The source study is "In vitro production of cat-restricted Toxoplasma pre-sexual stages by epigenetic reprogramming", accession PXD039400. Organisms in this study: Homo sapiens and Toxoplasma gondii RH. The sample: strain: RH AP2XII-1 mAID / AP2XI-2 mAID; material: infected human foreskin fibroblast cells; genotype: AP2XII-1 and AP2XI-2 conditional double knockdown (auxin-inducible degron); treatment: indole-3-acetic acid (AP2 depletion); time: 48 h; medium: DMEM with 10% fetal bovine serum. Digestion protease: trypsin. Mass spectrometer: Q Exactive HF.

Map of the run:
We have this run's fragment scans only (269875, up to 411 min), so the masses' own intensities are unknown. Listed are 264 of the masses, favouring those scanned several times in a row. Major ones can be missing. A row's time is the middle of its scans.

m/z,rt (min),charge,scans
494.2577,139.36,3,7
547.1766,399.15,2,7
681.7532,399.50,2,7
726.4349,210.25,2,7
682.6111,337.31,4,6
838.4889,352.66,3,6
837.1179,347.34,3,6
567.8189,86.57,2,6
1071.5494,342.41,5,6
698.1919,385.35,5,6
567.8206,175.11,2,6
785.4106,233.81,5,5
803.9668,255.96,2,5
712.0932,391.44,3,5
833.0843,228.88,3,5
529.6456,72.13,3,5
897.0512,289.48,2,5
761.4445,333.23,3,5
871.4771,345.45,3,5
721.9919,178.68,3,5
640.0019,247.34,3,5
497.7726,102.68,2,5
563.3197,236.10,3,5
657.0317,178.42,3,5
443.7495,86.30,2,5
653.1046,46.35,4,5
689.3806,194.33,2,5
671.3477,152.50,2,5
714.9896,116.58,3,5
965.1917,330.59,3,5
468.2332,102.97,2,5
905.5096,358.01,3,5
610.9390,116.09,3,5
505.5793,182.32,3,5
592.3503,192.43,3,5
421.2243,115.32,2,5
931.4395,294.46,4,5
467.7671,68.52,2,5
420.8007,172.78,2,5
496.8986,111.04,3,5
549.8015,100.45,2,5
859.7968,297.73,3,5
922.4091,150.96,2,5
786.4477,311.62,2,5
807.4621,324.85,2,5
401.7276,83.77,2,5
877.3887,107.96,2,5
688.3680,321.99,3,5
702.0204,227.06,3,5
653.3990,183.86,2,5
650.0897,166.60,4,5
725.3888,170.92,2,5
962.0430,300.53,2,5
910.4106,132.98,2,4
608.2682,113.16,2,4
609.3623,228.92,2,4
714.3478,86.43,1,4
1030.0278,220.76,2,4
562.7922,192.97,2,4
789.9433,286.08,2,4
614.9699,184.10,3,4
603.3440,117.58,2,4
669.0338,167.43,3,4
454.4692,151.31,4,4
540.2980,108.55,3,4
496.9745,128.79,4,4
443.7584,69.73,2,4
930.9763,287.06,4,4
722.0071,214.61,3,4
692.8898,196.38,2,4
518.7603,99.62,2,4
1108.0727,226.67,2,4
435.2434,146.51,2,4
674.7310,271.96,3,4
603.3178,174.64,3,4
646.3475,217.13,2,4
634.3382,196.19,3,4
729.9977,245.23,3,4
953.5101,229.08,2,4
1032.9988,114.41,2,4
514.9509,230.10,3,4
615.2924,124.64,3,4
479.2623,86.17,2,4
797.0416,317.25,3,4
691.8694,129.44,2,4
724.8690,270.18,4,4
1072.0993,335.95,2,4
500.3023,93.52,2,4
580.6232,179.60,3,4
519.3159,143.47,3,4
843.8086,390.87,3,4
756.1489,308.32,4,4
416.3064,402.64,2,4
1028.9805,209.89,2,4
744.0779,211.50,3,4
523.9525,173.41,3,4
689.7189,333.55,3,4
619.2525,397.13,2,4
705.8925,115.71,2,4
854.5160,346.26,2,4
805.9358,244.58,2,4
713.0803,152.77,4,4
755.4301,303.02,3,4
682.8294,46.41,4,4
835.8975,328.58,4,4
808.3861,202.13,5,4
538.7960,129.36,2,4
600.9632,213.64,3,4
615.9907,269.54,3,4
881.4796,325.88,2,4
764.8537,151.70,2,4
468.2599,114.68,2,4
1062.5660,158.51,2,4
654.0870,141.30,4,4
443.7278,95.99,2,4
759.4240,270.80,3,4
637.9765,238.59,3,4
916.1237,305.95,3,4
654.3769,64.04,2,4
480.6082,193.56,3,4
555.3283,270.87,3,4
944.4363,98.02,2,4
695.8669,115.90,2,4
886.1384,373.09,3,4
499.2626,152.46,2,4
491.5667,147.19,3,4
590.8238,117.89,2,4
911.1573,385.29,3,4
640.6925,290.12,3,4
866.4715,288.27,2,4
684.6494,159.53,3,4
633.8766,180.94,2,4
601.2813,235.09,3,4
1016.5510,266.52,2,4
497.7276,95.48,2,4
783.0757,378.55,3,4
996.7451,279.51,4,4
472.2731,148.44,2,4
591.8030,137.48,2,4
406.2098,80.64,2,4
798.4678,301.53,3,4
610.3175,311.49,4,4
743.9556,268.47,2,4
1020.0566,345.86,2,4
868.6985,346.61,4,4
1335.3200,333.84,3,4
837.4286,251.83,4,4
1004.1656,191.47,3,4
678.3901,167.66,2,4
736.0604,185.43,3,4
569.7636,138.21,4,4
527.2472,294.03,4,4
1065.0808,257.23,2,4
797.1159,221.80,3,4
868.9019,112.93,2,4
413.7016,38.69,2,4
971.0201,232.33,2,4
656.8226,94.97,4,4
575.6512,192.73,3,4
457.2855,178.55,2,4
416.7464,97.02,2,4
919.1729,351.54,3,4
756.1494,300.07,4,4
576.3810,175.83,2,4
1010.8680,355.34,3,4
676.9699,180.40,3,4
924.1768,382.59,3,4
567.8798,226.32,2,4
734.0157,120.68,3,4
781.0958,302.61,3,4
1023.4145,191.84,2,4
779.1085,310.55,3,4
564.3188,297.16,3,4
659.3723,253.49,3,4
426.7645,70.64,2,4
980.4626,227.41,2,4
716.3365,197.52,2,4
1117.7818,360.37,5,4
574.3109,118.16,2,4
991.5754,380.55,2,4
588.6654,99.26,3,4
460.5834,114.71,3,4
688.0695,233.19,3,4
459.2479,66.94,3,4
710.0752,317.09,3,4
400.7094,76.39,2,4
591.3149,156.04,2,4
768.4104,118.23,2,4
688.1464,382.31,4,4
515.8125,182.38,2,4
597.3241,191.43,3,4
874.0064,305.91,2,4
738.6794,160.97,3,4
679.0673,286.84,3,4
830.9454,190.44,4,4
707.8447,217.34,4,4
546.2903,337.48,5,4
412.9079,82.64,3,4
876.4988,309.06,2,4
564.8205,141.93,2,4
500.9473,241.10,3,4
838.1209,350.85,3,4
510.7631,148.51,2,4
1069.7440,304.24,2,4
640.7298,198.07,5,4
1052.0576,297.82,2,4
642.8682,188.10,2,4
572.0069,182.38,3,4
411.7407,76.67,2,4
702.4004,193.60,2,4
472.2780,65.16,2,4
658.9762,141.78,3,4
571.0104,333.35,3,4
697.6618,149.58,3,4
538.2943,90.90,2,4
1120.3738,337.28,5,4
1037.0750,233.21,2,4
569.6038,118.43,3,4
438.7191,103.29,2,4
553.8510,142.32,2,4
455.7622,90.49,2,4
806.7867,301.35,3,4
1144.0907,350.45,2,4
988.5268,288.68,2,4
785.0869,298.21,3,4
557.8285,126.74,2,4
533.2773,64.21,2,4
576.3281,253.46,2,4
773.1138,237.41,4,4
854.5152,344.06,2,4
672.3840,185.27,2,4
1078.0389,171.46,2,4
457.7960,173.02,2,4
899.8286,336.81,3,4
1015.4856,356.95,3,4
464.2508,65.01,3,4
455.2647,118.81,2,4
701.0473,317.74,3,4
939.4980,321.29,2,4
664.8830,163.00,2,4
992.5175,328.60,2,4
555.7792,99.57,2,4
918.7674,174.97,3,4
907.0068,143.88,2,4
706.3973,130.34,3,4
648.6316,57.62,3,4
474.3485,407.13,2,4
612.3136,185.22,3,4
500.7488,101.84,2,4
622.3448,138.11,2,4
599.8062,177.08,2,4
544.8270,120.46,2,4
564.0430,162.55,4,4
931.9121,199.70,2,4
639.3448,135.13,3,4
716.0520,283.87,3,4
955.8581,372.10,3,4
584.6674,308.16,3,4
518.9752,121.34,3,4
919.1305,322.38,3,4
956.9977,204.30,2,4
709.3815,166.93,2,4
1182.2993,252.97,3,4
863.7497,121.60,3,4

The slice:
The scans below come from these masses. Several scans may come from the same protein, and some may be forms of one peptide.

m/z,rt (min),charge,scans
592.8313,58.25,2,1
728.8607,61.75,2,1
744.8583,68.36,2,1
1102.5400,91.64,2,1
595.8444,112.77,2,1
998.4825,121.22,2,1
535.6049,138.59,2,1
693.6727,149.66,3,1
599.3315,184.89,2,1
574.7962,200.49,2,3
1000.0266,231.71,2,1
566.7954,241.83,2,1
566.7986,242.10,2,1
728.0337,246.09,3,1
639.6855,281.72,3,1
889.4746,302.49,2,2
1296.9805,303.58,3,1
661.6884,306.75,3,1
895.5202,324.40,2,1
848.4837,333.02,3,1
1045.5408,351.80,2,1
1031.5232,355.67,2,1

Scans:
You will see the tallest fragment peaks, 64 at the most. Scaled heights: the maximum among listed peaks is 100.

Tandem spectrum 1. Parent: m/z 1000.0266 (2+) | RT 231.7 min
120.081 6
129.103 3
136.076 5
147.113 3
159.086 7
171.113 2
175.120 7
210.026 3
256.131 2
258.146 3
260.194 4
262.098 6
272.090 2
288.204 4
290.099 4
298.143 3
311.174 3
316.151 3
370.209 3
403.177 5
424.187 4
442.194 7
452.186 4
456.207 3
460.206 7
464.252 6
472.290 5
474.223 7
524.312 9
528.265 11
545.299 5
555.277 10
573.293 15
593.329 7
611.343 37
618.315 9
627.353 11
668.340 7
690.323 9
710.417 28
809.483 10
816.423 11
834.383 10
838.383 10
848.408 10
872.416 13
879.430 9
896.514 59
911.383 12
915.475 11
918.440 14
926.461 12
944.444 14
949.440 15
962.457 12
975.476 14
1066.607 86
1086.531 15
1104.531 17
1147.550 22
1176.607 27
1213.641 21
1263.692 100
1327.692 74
Fragment assignments: 1263.692 (y12-CH4SO) | 1066.607 (y10) | 1327.692 (y12) | 896.514 (y8) | 611.343 (y5) | 710.417 (y6) | 1213.641 (y11) | 1086.531 (b11-NH3) | 573.293 (b6) | 926.461 (b10-CH4SO) | 555.277 (b6-H2O) | 809.483 (y7) | 524.312 (y4) | 442.194 (b5-H2O) | 460.206 (b5) | 593.329 (y5-H2O) | 545.299 (a6) | 136.076 (immonium Y) | 260.194 (y2) | 290.099 (internal-SSD) | 316.151 (internal-SDL) | 147.113 (y1) | 258.146 (b3) | 129.103 (y1-H2O) | 298.143 (internal-SDL-H2O) | 272.090 (internal-SSD-H2O) | 171.113 (b2)
Candidates:
1. VASSDLVNM[+15.9949]GISVVSYTLK, firm, 99%

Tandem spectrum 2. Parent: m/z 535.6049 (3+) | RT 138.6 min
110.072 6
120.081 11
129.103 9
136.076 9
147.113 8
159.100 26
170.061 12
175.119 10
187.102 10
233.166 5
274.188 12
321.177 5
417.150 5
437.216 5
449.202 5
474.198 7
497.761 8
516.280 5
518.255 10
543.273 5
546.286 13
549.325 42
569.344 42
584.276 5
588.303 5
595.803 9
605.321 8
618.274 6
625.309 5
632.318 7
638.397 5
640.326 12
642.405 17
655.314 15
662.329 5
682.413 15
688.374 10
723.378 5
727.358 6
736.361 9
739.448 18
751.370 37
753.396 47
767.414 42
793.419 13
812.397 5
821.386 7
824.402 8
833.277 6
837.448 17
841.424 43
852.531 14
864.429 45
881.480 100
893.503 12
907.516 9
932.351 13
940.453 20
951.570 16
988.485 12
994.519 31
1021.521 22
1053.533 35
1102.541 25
Fragment assignments: 841.424 (y7) | 1102.541 (y9) | 655.314 (y5) | 274.188 (y2) | 988.485 (y8) | 120.081 (immonium F) | 518.255 (y4) | 175.119 (y1) | 736.361 (y6-H2O) | 824.402 (y7-NH3) | 110.072 (immonium H) | 625.309 (y10(2+))
Candidates:
1. SGPLFNFSVHEDVR via the M+1 peak, firm, 99%

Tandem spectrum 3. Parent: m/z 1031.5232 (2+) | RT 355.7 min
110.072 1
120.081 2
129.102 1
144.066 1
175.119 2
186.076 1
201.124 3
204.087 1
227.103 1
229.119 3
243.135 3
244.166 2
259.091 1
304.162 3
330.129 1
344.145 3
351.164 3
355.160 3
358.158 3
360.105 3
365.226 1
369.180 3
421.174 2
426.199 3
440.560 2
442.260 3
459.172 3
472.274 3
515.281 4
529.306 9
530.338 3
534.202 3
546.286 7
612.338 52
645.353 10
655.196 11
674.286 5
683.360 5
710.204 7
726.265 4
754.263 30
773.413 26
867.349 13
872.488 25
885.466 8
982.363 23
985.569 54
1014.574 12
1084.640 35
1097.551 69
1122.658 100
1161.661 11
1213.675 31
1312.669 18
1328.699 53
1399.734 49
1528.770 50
Fragment assignments: 985.569 (y8) | 1328.699 (y11) | 1528.770 (y13) | 1399.734 (y12) | 1084.640 (y9) | 1213.675 (y10) | 773.413 (y6) | 872.488 (y7) | 645.353 (y5) | 546.286 (y4) | 201.124 (b2) | 304.162 (y2) | 344.145 (internal-DEV) | 229.119 (internal-EV) | 243.135 (internal-LE) | 120.081 (immonium F) | 175.119 (y1) | 421.174 (internal-SFGE) | 259.091 (internal-EE) | 330.129 (internal-EEA)
Candidates:
1. LSFGEEADEVLVQVLEER, firm, 99%

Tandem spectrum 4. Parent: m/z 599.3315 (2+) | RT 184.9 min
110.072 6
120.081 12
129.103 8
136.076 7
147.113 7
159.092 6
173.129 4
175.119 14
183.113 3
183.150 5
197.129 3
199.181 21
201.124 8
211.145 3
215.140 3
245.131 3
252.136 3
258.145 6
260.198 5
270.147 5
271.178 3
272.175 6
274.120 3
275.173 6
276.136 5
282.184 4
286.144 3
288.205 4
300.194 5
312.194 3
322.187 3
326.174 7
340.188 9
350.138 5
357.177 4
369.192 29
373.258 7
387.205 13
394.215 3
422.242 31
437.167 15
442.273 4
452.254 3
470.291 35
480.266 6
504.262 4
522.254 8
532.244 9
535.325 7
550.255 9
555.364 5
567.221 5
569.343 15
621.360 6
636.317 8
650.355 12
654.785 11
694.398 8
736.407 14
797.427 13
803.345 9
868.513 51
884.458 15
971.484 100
Fragment assignments: 971.484 (y8) | 422.242 (y3) | 199.181 (a2) | 437.167 (internal-SSFD) | 884.458 (y7) | 797.427 (y6) | 120.081 (immonium F) | 650.355 (y5) | 129.103 (y1-H2O) | 535.325 (y4) | 147.113 (y1) | 258.145 (y2-NH3) | 275.173 (y2) | 350.138 (internal-SFD)
Candidates:
1. ILSSFDIFQK, firm, 99%

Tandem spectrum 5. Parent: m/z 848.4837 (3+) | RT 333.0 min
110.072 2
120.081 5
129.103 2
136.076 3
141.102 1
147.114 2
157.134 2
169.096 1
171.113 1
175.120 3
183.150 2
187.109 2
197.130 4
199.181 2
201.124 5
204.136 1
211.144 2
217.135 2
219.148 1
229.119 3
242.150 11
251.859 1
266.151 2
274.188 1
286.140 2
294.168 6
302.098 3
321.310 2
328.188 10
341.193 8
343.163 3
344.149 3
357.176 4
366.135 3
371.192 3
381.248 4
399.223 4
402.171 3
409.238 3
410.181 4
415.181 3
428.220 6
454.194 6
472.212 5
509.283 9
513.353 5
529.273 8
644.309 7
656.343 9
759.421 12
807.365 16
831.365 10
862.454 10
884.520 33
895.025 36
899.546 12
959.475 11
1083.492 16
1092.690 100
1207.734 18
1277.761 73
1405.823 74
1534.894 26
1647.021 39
Fragment assignments: 1092.690 (y9) | 1405.823 (y12) | 1277.761 (y11) | 895.025 (y16(2+)) | 242.150 (b3) | 513.353 (y4) | 201.124 (internal-LD-CO) | 357.176 (internal-DAVA) | 415.181 (internal-LDDA) | 302.098 (internal-DDA) | 229.119 (internal-LD) | 286.140 (internal-DAV) | 129.103 (y1-H2O) | 211.144 (internal-PL) | 183.150 (internal-PL-CO) | 147.114 (y1) | 171.113 (internal-AV)
Candidates:
1. GALLDDAVAALQQANPQQLLRPLK, good, 90%

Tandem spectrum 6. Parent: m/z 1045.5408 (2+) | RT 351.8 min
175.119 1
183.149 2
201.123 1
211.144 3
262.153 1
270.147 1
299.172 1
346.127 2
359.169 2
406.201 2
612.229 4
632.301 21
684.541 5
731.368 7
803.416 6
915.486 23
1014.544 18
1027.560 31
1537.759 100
Fragment assignments: 915.486 (y9) | 632.301 (y6) | 1014.544 (y10) | 731.368 (y7) | 346.127 (b3) | 406.201 (y4) | 175.119 (y1) | 262.153 (y2)
Candidates:
1. TDEISQLFAAVLAVPEGSSR, good, 90%

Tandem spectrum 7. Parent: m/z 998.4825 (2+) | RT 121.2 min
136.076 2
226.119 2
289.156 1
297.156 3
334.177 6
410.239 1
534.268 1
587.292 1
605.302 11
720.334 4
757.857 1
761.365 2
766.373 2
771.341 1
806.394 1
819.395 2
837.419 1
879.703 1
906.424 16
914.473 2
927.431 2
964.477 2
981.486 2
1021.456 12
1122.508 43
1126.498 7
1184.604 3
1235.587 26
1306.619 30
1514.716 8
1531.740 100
Fragment assignments: 1531.740 (y15) | 1122.508 (y11) | 1306.619 (y13) | 1235.587 (y12) | 906.424 (y9) | 1021.456 (y10) | 605.302 (y6) | 1514.716 (y15-NH3) | 334.177 (b3) | 720.334 (y7) | 297.156 (internal-PQA) | 819.395 (y8) | 136.076 (immonium Y) | 226.119 (internal-PQ) | 766.373 (y15(2+)) | 761.365 (b7) | 410.239 (internal-PQAI) | 757.857 (y15-NH3(2+)) | 587.292 (y6-H2O) | 534.268 (y5)
Candidates:
1. AVYMPQAITDSVDASQGSR, firm, 99%

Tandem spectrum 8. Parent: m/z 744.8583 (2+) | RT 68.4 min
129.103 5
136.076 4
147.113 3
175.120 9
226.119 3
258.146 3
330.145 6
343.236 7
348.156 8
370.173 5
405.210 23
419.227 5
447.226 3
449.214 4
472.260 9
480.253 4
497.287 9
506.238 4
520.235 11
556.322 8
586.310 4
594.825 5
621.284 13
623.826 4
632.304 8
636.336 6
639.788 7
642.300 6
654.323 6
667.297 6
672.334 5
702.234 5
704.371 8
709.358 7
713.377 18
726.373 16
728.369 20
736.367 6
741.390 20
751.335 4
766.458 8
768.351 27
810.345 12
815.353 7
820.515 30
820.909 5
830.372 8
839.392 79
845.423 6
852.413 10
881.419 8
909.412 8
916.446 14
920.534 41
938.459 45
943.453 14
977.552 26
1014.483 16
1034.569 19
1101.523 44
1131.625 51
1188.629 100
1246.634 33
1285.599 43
Fragment assignments: -
Candidates: not identified

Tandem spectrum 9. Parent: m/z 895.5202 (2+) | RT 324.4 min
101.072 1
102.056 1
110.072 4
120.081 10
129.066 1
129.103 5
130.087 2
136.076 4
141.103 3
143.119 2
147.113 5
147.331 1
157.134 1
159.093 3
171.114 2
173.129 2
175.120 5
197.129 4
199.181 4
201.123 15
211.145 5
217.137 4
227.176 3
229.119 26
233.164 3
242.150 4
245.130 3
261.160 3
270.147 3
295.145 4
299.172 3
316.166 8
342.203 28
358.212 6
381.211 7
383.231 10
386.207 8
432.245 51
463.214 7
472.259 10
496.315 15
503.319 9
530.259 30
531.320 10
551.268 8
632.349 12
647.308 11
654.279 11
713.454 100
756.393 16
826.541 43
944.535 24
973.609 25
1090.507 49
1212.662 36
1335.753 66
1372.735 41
Fragment assignments: 713.454 (y7) | 1335.753 (y13) | 826.541 (y8) | 342.203 (b3) | 229.119 (b2) | 973.609 (y9) | 496.315 (internal-PLTAL) | 201.123 (a2) | 120.081 (immonium F) | 383.231 (internal-PLTA) | 503.319 (y5) | 358.212 (internal-FLP) | 129.103 (y1-H2O) | 211.145 (internal-LP) | 147.113 (y1) | 199.181 (internal-LL-CO) | 227.176 (internal-LL) | 261.160 (internal-FL) | 233.164 (internal-FL-CO) | 130.087 (y1-NH3)
Candidates:
1. DLLLSSSTFLPLTALAK, firm, 99%

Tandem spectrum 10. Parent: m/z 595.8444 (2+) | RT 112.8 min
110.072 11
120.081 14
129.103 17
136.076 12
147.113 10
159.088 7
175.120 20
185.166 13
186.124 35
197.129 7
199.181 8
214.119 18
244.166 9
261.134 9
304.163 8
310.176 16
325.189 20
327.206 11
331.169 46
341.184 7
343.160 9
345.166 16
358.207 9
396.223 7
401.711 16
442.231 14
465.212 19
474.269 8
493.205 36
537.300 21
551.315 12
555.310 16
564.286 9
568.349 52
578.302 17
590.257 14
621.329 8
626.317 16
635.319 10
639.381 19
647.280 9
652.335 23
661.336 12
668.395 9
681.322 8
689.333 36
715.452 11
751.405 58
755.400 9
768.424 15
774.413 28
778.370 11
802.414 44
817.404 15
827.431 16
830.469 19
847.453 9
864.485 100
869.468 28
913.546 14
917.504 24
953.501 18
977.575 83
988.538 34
Fragment assignments: 864.485 (y7) | 977.575 (y8) | 751.405 (y6) | 186.124 (a2) | 652.335 (y5) | 537.300 (y4) | 214.119 (b2) | 129.103 (y1-H2O) | 310.176 (y2) | 768.424 (b7) | 442.231 (internal-LVDN) | 136.076 (immonium Y) | 327.206 (b3) | 147.113 (y1) | 847.453 (y7-NH3) | 343.160 (internal-DNI)
Candidates:
1. NVILVDNIYK, firm, 99%

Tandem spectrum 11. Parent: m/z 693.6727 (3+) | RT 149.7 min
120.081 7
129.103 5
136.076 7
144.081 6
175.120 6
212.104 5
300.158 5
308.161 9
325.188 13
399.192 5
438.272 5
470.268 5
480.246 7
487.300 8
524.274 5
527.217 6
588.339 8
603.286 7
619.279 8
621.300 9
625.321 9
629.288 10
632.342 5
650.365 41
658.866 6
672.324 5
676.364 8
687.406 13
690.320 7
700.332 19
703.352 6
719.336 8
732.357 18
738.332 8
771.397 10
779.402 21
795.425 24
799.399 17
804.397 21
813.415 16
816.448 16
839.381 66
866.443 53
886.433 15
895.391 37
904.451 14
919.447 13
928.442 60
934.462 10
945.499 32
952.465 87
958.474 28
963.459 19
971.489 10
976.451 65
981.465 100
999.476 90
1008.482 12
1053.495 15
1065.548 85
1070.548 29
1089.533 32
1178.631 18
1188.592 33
Fragment assignments: 981.465 (y8) | 999.476 (b9) | 928.442 (b8) | 866.443 (y7) | 650.365 (y5) | 779.402 (y6) | 700.332 (b6) | 963.459 (y8-H2O) | 799.399 (b7) | 971.489 (a9) | 487.300 (y4) | 136.076 (immonium Y) | 175.120 (y1) | 300.158 (b3) | 470.268 (y4-NH3)
Candidates:
1. DAIDREVEAVDSEYQLAR, firm, 99%

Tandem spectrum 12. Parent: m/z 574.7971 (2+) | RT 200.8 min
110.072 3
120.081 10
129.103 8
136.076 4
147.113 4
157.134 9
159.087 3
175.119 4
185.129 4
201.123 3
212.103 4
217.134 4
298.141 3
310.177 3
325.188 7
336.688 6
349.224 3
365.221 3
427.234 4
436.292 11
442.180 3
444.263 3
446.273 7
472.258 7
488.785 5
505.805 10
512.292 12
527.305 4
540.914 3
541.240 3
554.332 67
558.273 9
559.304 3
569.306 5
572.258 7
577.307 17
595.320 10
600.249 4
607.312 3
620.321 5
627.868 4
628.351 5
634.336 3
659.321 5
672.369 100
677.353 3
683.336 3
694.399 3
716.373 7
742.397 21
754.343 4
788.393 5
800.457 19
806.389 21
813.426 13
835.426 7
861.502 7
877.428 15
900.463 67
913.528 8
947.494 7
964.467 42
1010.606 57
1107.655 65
Fragment assignments: 900.463 (y8-CH4SO) | 964.467 (y8) | 742.397 (y6-CH4SO) | 806.389 (y6) | 877.428 (y7) | 813.426 (y7-CH4SO) | 512.292 (y4) | 595.320 (y5-CH4SO) | 120.081 (immonium F) | 157.134 (a2) | 129.103 (y1-H2O) | 325.188 (b4-H2O) | 472.258 (b5-H2O) | 659.321 (y5) | 185.129 (b2) | 147.113 (y1) | 201.123 (y2-NH3) | 365.221 (y3)
Candidates:
1. ALSAFM[+15.9949]FFAK, firm, 99%

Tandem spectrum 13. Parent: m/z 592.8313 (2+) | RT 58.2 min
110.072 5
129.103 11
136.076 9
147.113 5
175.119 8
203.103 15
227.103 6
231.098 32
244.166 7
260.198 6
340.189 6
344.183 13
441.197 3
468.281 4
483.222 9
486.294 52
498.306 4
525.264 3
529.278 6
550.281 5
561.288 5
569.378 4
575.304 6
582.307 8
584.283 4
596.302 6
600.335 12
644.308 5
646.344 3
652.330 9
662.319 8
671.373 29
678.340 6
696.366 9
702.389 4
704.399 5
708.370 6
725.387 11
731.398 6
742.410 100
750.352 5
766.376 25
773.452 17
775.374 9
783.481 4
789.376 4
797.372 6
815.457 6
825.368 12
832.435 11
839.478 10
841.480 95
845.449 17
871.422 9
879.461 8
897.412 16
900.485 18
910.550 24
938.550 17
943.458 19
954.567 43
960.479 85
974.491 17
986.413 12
Fragment assignments: 742.410 (y7) | 841.480 (y8) | 486.294 (y4) | 954.567 (y9) | 231.098 (b2) | 671.373 (y6) | 203.103 (a2) | 344.183 (b3) | 600.335 (y5) | 129.103 (y1-H2O) | 725.387 (y7-NH3) | 340.189 (internal-PEL) | 260.198 (y2) | 227.103 (internal-PE) | 147.113 (y1) | 468.281 (y4-H2O)
Candidates:
1. TEIVAANPELK, firm, 99%

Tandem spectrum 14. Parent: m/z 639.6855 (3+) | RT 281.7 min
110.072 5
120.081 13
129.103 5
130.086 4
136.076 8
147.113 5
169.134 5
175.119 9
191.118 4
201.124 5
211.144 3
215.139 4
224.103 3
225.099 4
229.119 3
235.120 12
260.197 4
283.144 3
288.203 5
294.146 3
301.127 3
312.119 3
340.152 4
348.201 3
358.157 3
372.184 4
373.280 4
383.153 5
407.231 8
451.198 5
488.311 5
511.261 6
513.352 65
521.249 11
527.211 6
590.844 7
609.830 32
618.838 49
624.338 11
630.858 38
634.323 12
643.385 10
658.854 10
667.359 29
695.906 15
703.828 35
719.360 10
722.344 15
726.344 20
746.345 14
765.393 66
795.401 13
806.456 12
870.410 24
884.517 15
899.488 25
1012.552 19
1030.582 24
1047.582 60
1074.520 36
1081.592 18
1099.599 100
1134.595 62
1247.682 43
Fragment assignments: 1099.599 (y9) | 618.838 (y10(2+)) | 609.830 (y10-H2O(2+)) | 667.359 (y11(2+)) | 899.488 (y7) | 1012.552 (y8) | 1081.592 (y9-H2O) | 120.081 (immonium F) | 658.854 (y11-NH3(2+)) | 136.076 (immonium Y) | 527.211 (internal-TFYD) | 147.113 (y1) | 488.311 (y4) | 110.072 (immonium H) | 129.103 (y1-H2O) | 373.280 (y3) | 340.152 (b3-H2O) | 260.197 (y2) | 130.086 (y1-NH3) | 348.201 (internal-LPH) | 358.157 (b3)
Candidates:
1. EDLILPHSLTFYDLIK, firm, 99%

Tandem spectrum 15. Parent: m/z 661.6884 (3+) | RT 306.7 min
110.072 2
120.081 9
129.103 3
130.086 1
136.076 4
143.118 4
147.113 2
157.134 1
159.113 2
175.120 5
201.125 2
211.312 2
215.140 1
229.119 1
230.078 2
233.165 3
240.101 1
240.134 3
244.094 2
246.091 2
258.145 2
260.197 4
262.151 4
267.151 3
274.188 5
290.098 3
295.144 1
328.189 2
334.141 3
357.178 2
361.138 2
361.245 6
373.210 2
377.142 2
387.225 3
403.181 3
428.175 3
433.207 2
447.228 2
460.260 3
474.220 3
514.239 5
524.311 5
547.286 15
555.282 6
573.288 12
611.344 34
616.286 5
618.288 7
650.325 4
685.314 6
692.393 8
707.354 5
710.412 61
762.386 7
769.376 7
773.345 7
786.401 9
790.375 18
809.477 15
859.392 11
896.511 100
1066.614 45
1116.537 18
Relative to scan 1, the neutral mass is about 16.00 Da lighter. Shared peaks include that scan's y1, y2, y4, y5, y6, y7, y8 and y10.
Fragment assignments: 896.511 (y8) | 710.412 (y6) | 1066.614 (y10) | 611.344 (y5) | 809.477 (y7) | 573.288 (b6) | 786.401 (b8) | 692.393 (y6-H2O) | 769.376 (b8-NH3) | 361.245 (y3) | 555.282 (b6-H2O) | 524.311 (y4) | 136.076 (immonium Y) | 260.197 (y2) | 143.118 (a2) | 403.181 (internal-SSDL) | 240.134 (b3-H2O) | 290.098 (internal-SSD) | 129.103 (y1-H2O) | 258.145 (b3) | 328.189 (internal-DLV) | 246.091 (internal-NM) | 373.210 (internal-SVVS) | 147.113 (y1) | 201.125 (internal-IS) | 361.138 (internal-ASSD) | 130.086 (y1-NH3) | 215.140 (internal-TL) | 229.119 (internal-DL)
Candidates:
1. VASSDLVNMGISVVSYTLK, firm, 99%

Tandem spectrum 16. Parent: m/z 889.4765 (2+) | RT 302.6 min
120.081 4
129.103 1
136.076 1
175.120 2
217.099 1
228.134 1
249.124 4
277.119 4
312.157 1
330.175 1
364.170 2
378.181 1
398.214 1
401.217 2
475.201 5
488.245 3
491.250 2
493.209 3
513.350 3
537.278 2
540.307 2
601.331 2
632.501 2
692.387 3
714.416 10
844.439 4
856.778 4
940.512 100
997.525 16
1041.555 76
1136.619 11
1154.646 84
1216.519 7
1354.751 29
Fragment assignments: 940.512 (y8) | 1154.646 (y10) | 1041.555 (y9) | 1354.751 (y12) | 1136.619 (y10-H2O) | 714.416 (y6) | 277.119 (b2) | 249.124 (a2) | 120.081 (immonium F) | 488.245 (y4) | 493.209 (b4-H2O) | 601.331 (y5) | 175.120 (y1) | 540.307 (internal-PELLS) | 401.217 (y3)
Candidates:
1. EFFSLLTPELLSPER, firm, 99%

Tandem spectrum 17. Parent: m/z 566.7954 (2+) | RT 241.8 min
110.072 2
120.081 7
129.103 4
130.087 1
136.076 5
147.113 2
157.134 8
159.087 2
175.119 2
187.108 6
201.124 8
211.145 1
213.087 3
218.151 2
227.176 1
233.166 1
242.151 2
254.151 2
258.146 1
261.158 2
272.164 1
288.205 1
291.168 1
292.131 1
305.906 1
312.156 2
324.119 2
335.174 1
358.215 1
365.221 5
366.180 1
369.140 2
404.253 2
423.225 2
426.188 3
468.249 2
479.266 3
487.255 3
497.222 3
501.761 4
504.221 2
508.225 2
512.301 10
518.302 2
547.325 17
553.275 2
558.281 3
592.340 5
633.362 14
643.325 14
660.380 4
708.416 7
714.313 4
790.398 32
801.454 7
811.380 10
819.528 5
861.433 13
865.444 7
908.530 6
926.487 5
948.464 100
Relative to scan 12, the neutral mass is about 16.00 Da lighter. Recurring here: that scan's y1 and y3. Shifted by that mass: that scan's y5 to 643.325, y6 to 790.398, y7 to 861.433, y8 to 948.464.
Fragment assignments: 948.464 (y8) | 790.398 (y6) | 643.325 (y5) | 861.433 (y7) | 201.124 (y2-NH3) | 157.134 (a2) | 120.081 (immonium F) | 365.221 (y3) | 129.103 (y1-H2O) | 426.188 (internal-FMF) | 558.281 (prec-NH3(2+)) | 497.222 (internal-AFMF) | 147.113 (y1) | 218.151 (y2) | 254.151 (b3-H2O) | 130.087 (y1-NH3) | 366.180 (internal-FFA) | 272.164 (b3)
Candidates:
1. ALSAFMFFAK, good, 90%

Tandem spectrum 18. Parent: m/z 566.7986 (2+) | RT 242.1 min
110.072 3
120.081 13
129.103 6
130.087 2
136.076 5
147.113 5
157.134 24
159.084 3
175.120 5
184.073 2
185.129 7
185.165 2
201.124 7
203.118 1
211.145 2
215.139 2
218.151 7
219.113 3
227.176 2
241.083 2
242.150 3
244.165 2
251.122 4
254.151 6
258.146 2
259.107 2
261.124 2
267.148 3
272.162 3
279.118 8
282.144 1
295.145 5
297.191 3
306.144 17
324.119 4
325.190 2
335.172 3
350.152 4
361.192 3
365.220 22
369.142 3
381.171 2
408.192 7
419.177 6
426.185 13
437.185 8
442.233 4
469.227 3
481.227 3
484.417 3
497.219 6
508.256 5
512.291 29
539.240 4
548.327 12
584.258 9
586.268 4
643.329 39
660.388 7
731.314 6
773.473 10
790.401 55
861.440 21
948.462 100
The same precursor as scan 17 and at about the same time. Recurring here: that scan's b3, y1, y2, y3, y5, y6, y7 and y8.
Fragment assignments: 948.462 (y8) | 790.401 (y6) | 643.329 (y5) | 512.291 (y4) | 157.134 (a2) | 365.220 (y3) | 861.440 (y7) | 306.144 (internal-SAF) | 426.185 (internal-FMF) | 120.081 (immonium F) | 279.118 (internal-FM) | 437.185 (internal-SAFM) | 218.151 (y2) | 185.129 (b2) | 201.124 (y2-NH3) | 254.151 (b3-H2O) | 129.103 (y1-H2O) | 295.145 (internal-FF) | 147.113 (y1) | 350.152 (internal-AFM) | 251.122 (internal-FM-CO) | 272.162 (b3) | 219.113 (internal-AF) | 267.148 (internal-FF-CO) | 130.087 (y1-NH3) | 325.190 (b4-H2O) | 244.165 (a3)
Candidates:
1. ALSAFMFFAK, firm, 99%

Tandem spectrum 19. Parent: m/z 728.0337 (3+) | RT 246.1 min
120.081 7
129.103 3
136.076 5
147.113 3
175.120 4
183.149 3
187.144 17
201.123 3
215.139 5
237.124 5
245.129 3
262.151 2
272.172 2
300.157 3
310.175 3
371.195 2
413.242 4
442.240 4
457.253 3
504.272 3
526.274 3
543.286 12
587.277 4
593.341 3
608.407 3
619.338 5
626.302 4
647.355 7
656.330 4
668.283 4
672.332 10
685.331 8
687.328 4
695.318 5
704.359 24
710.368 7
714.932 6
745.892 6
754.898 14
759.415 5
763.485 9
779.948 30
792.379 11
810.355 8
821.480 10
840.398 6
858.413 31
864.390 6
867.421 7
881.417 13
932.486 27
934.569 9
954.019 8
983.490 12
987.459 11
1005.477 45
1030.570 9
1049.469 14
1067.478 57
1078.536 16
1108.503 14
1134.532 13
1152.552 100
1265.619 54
Fragment assignments: 1152.552 (y9) | 1265.619 (y10) | 1005.477 (y8) | 858.413 (y7) | 187.144 (a2) | 1134.532 (y9-H2O) | 543.286 (y5) | 987.459 (y8-H2O) | 672.332 (y6) | 120.081 (immonium F) | 840.398 (y7-H2O) | 215.139 (b2) | 442.240 (y4) | 129.103 (y1-H2O) | 147.113 (y1)
Candidates:
1. TITGSETNLLFFWETHGTK, firm, 99%

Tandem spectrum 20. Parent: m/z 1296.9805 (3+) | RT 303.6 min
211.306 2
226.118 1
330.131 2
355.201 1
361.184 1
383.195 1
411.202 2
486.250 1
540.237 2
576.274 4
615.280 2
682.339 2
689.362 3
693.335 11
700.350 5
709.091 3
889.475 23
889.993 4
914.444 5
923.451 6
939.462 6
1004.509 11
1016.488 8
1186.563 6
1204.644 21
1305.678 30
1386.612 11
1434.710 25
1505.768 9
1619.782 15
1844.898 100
Fragment assignments: -
Candidates: not identified
A peptide near this m/z would explain some peaks: EEALKEPAAM[+15.9949]VEAVTATVWPQNAETTVDSLLSQGER (3+), giving 330.131 (b3) | 361.184 (y3) | 576.274 (y5) | 689.362 (y6) | 700.350 (b6) | 889.475 (y8) | 1434.710 (y13) | 1619.782 (y15) | 1844.898 (y17)

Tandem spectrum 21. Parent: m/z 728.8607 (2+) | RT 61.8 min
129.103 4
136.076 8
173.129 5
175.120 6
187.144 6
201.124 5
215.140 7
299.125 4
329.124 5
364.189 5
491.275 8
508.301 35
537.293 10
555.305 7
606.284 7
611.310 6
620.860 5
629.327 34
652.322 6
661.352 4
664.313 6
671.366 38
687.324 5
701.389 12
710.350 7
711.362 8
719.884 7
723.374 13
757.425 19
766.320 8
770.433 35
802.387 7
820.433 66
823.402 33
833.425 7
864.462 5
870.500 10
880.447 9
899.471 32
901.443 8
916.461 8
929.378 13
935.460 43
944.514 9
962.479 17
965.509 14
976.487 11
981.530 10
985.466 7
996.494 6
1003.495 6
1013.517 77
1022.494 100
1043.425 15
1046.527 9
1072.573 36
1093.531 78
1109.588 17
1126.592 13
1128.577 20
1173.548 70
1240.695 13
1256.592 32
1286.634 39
Fragment assignments: 1013.517 (y10) | 823.402 (b8) | 899.471 (y8) | 175.120 (y1) | 996.494 (y10-NH3)
Candidates:
1. DEKAGGHKTEAGTR, speculative, 25%
Probable second peptide in the scan: AVLC[+57.0215]NEVYPHVR (2+), giving 508.301 (y4) | 671.366 (y5) | 770.433 (y6) | 1173.548 (y9) | 1286.634 (y10)

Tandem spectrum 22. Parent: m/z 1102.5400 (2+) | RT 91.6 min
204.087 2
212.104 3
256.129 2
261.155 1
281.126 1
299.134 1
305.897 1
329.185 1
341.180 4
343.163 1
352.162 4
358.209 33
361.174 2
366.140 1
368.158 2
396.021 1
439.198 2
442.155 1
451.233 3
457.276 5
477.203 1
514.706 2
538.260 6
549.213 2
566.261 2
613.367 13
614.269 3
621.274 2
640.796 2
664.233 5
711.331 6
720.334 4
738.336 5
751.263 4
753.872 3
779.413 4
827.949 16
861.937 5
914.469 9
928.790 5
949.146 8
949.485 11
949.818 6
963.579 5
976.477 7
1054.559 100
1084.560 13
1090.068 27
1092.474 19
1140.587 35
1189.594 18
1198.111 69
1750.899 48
Fragment assignments: -
Candidates: no peptide assigned

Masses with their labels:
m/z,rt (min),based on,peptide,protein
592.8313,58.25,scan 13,TEIVAANPELK,HMG box domain-containing protein (A0A0F7UV64)
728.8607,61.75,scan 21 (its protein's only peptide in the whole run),DEKAGGHKTEAGTR (only a guess),"Uncharacterized protein (V4ZWS2), if the peptide is right (rests on one peptide)"
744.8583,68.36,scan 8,unlabelled,-
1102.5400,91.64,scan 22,unlabelled,-
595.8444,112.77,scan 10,NVILVDNIYK,Transmembrane protein (V4Z7V3)
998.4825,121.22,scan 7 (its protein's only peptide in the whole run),AVYMPQAITDSVDASQGSR,Family A protein (A0A7J6JWS8) (rests on one peptide)
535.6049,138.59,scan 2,SGPLFNFSVHEDVR via the M+1 peak,"XAP5 protein, putative (B9PWT3)"
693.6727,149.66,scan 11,DAIDREVEAVDSEYQLAR,NRDC
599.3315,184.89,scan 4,ILSSFDIFQK,Transmembrane protein (V4Z7V3)
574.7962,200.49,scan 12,ALSAFM[+15.9949]FFAK,HMG box domain-containing protein (A0A0F7UV64)
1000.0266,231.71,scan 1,VASSDLVNM[+15.9949]GISVVSYTLK,FLOT1
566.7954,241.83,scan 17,ALSAFMFFAK,HMG box domain-containing protein (A0A0F7UV64)
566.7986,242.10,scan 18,ALSAFMFFAK,HMG box domain-containing protein (A0A0F7UV64)
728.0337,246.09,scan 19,TITGSETNLLFFWETHGTK,IL1A
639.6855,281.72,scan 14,EDLILPHSLTFYDLIK,"XAP5 protein, putative (B9PWT3)"
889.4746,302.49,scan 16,EFFSLLTPELLSPER,Transmembrane protein (V4Z7V3)
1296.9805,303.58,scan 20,unlabelled,-
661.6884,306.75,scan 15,VASSDLVNMGISVVSYTLK,FLOT1
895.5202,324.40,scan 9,DLLLSSSTFLPLTALAK,Transmembrane protein (V4Z7V3)
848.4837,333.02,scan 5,GALLDDAVAALQQANPQQLLRPLK,Transmembrane protein (V4Z7V3)
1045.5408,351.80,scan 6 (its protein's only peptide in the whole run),TDEISQLFAAVLAVPEGSSR,Uncharacterized protein (A0A7J6JXP0) (rests on one peptide)
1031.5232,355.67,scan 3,LSFGEEADEVLVQVLEER,"XAP5 protein, putative (B9PWT3)"

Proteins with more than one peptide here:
- Scans 2, 3 and 14: 3 peptides of XAP5 protein, putative (BN1205_057230, B9PWT3, Toxoplasma gondii). These scans cover residues 118-135, 358-373 and 380-393 of its 462 residues.
- Scans 4, 5, 9, 10 and 16: 5 peptides of Transmembrane protein (TGVEG_222440, V4Z7V3, Toxoplasma gondii). These scans cover residues 832-848, 1568-1577, 1601-1624, 1641-1655 and 1865-1874 of its 1948 residues.
- Scans 12, 13, 17 and 18: 2 peptides of HMG box domain-containing protein (BN1205_049250, A0A0F7UV64, Toxoplasma gondii). These scans cover residues 107-116 and 120-130 of its 177 residues.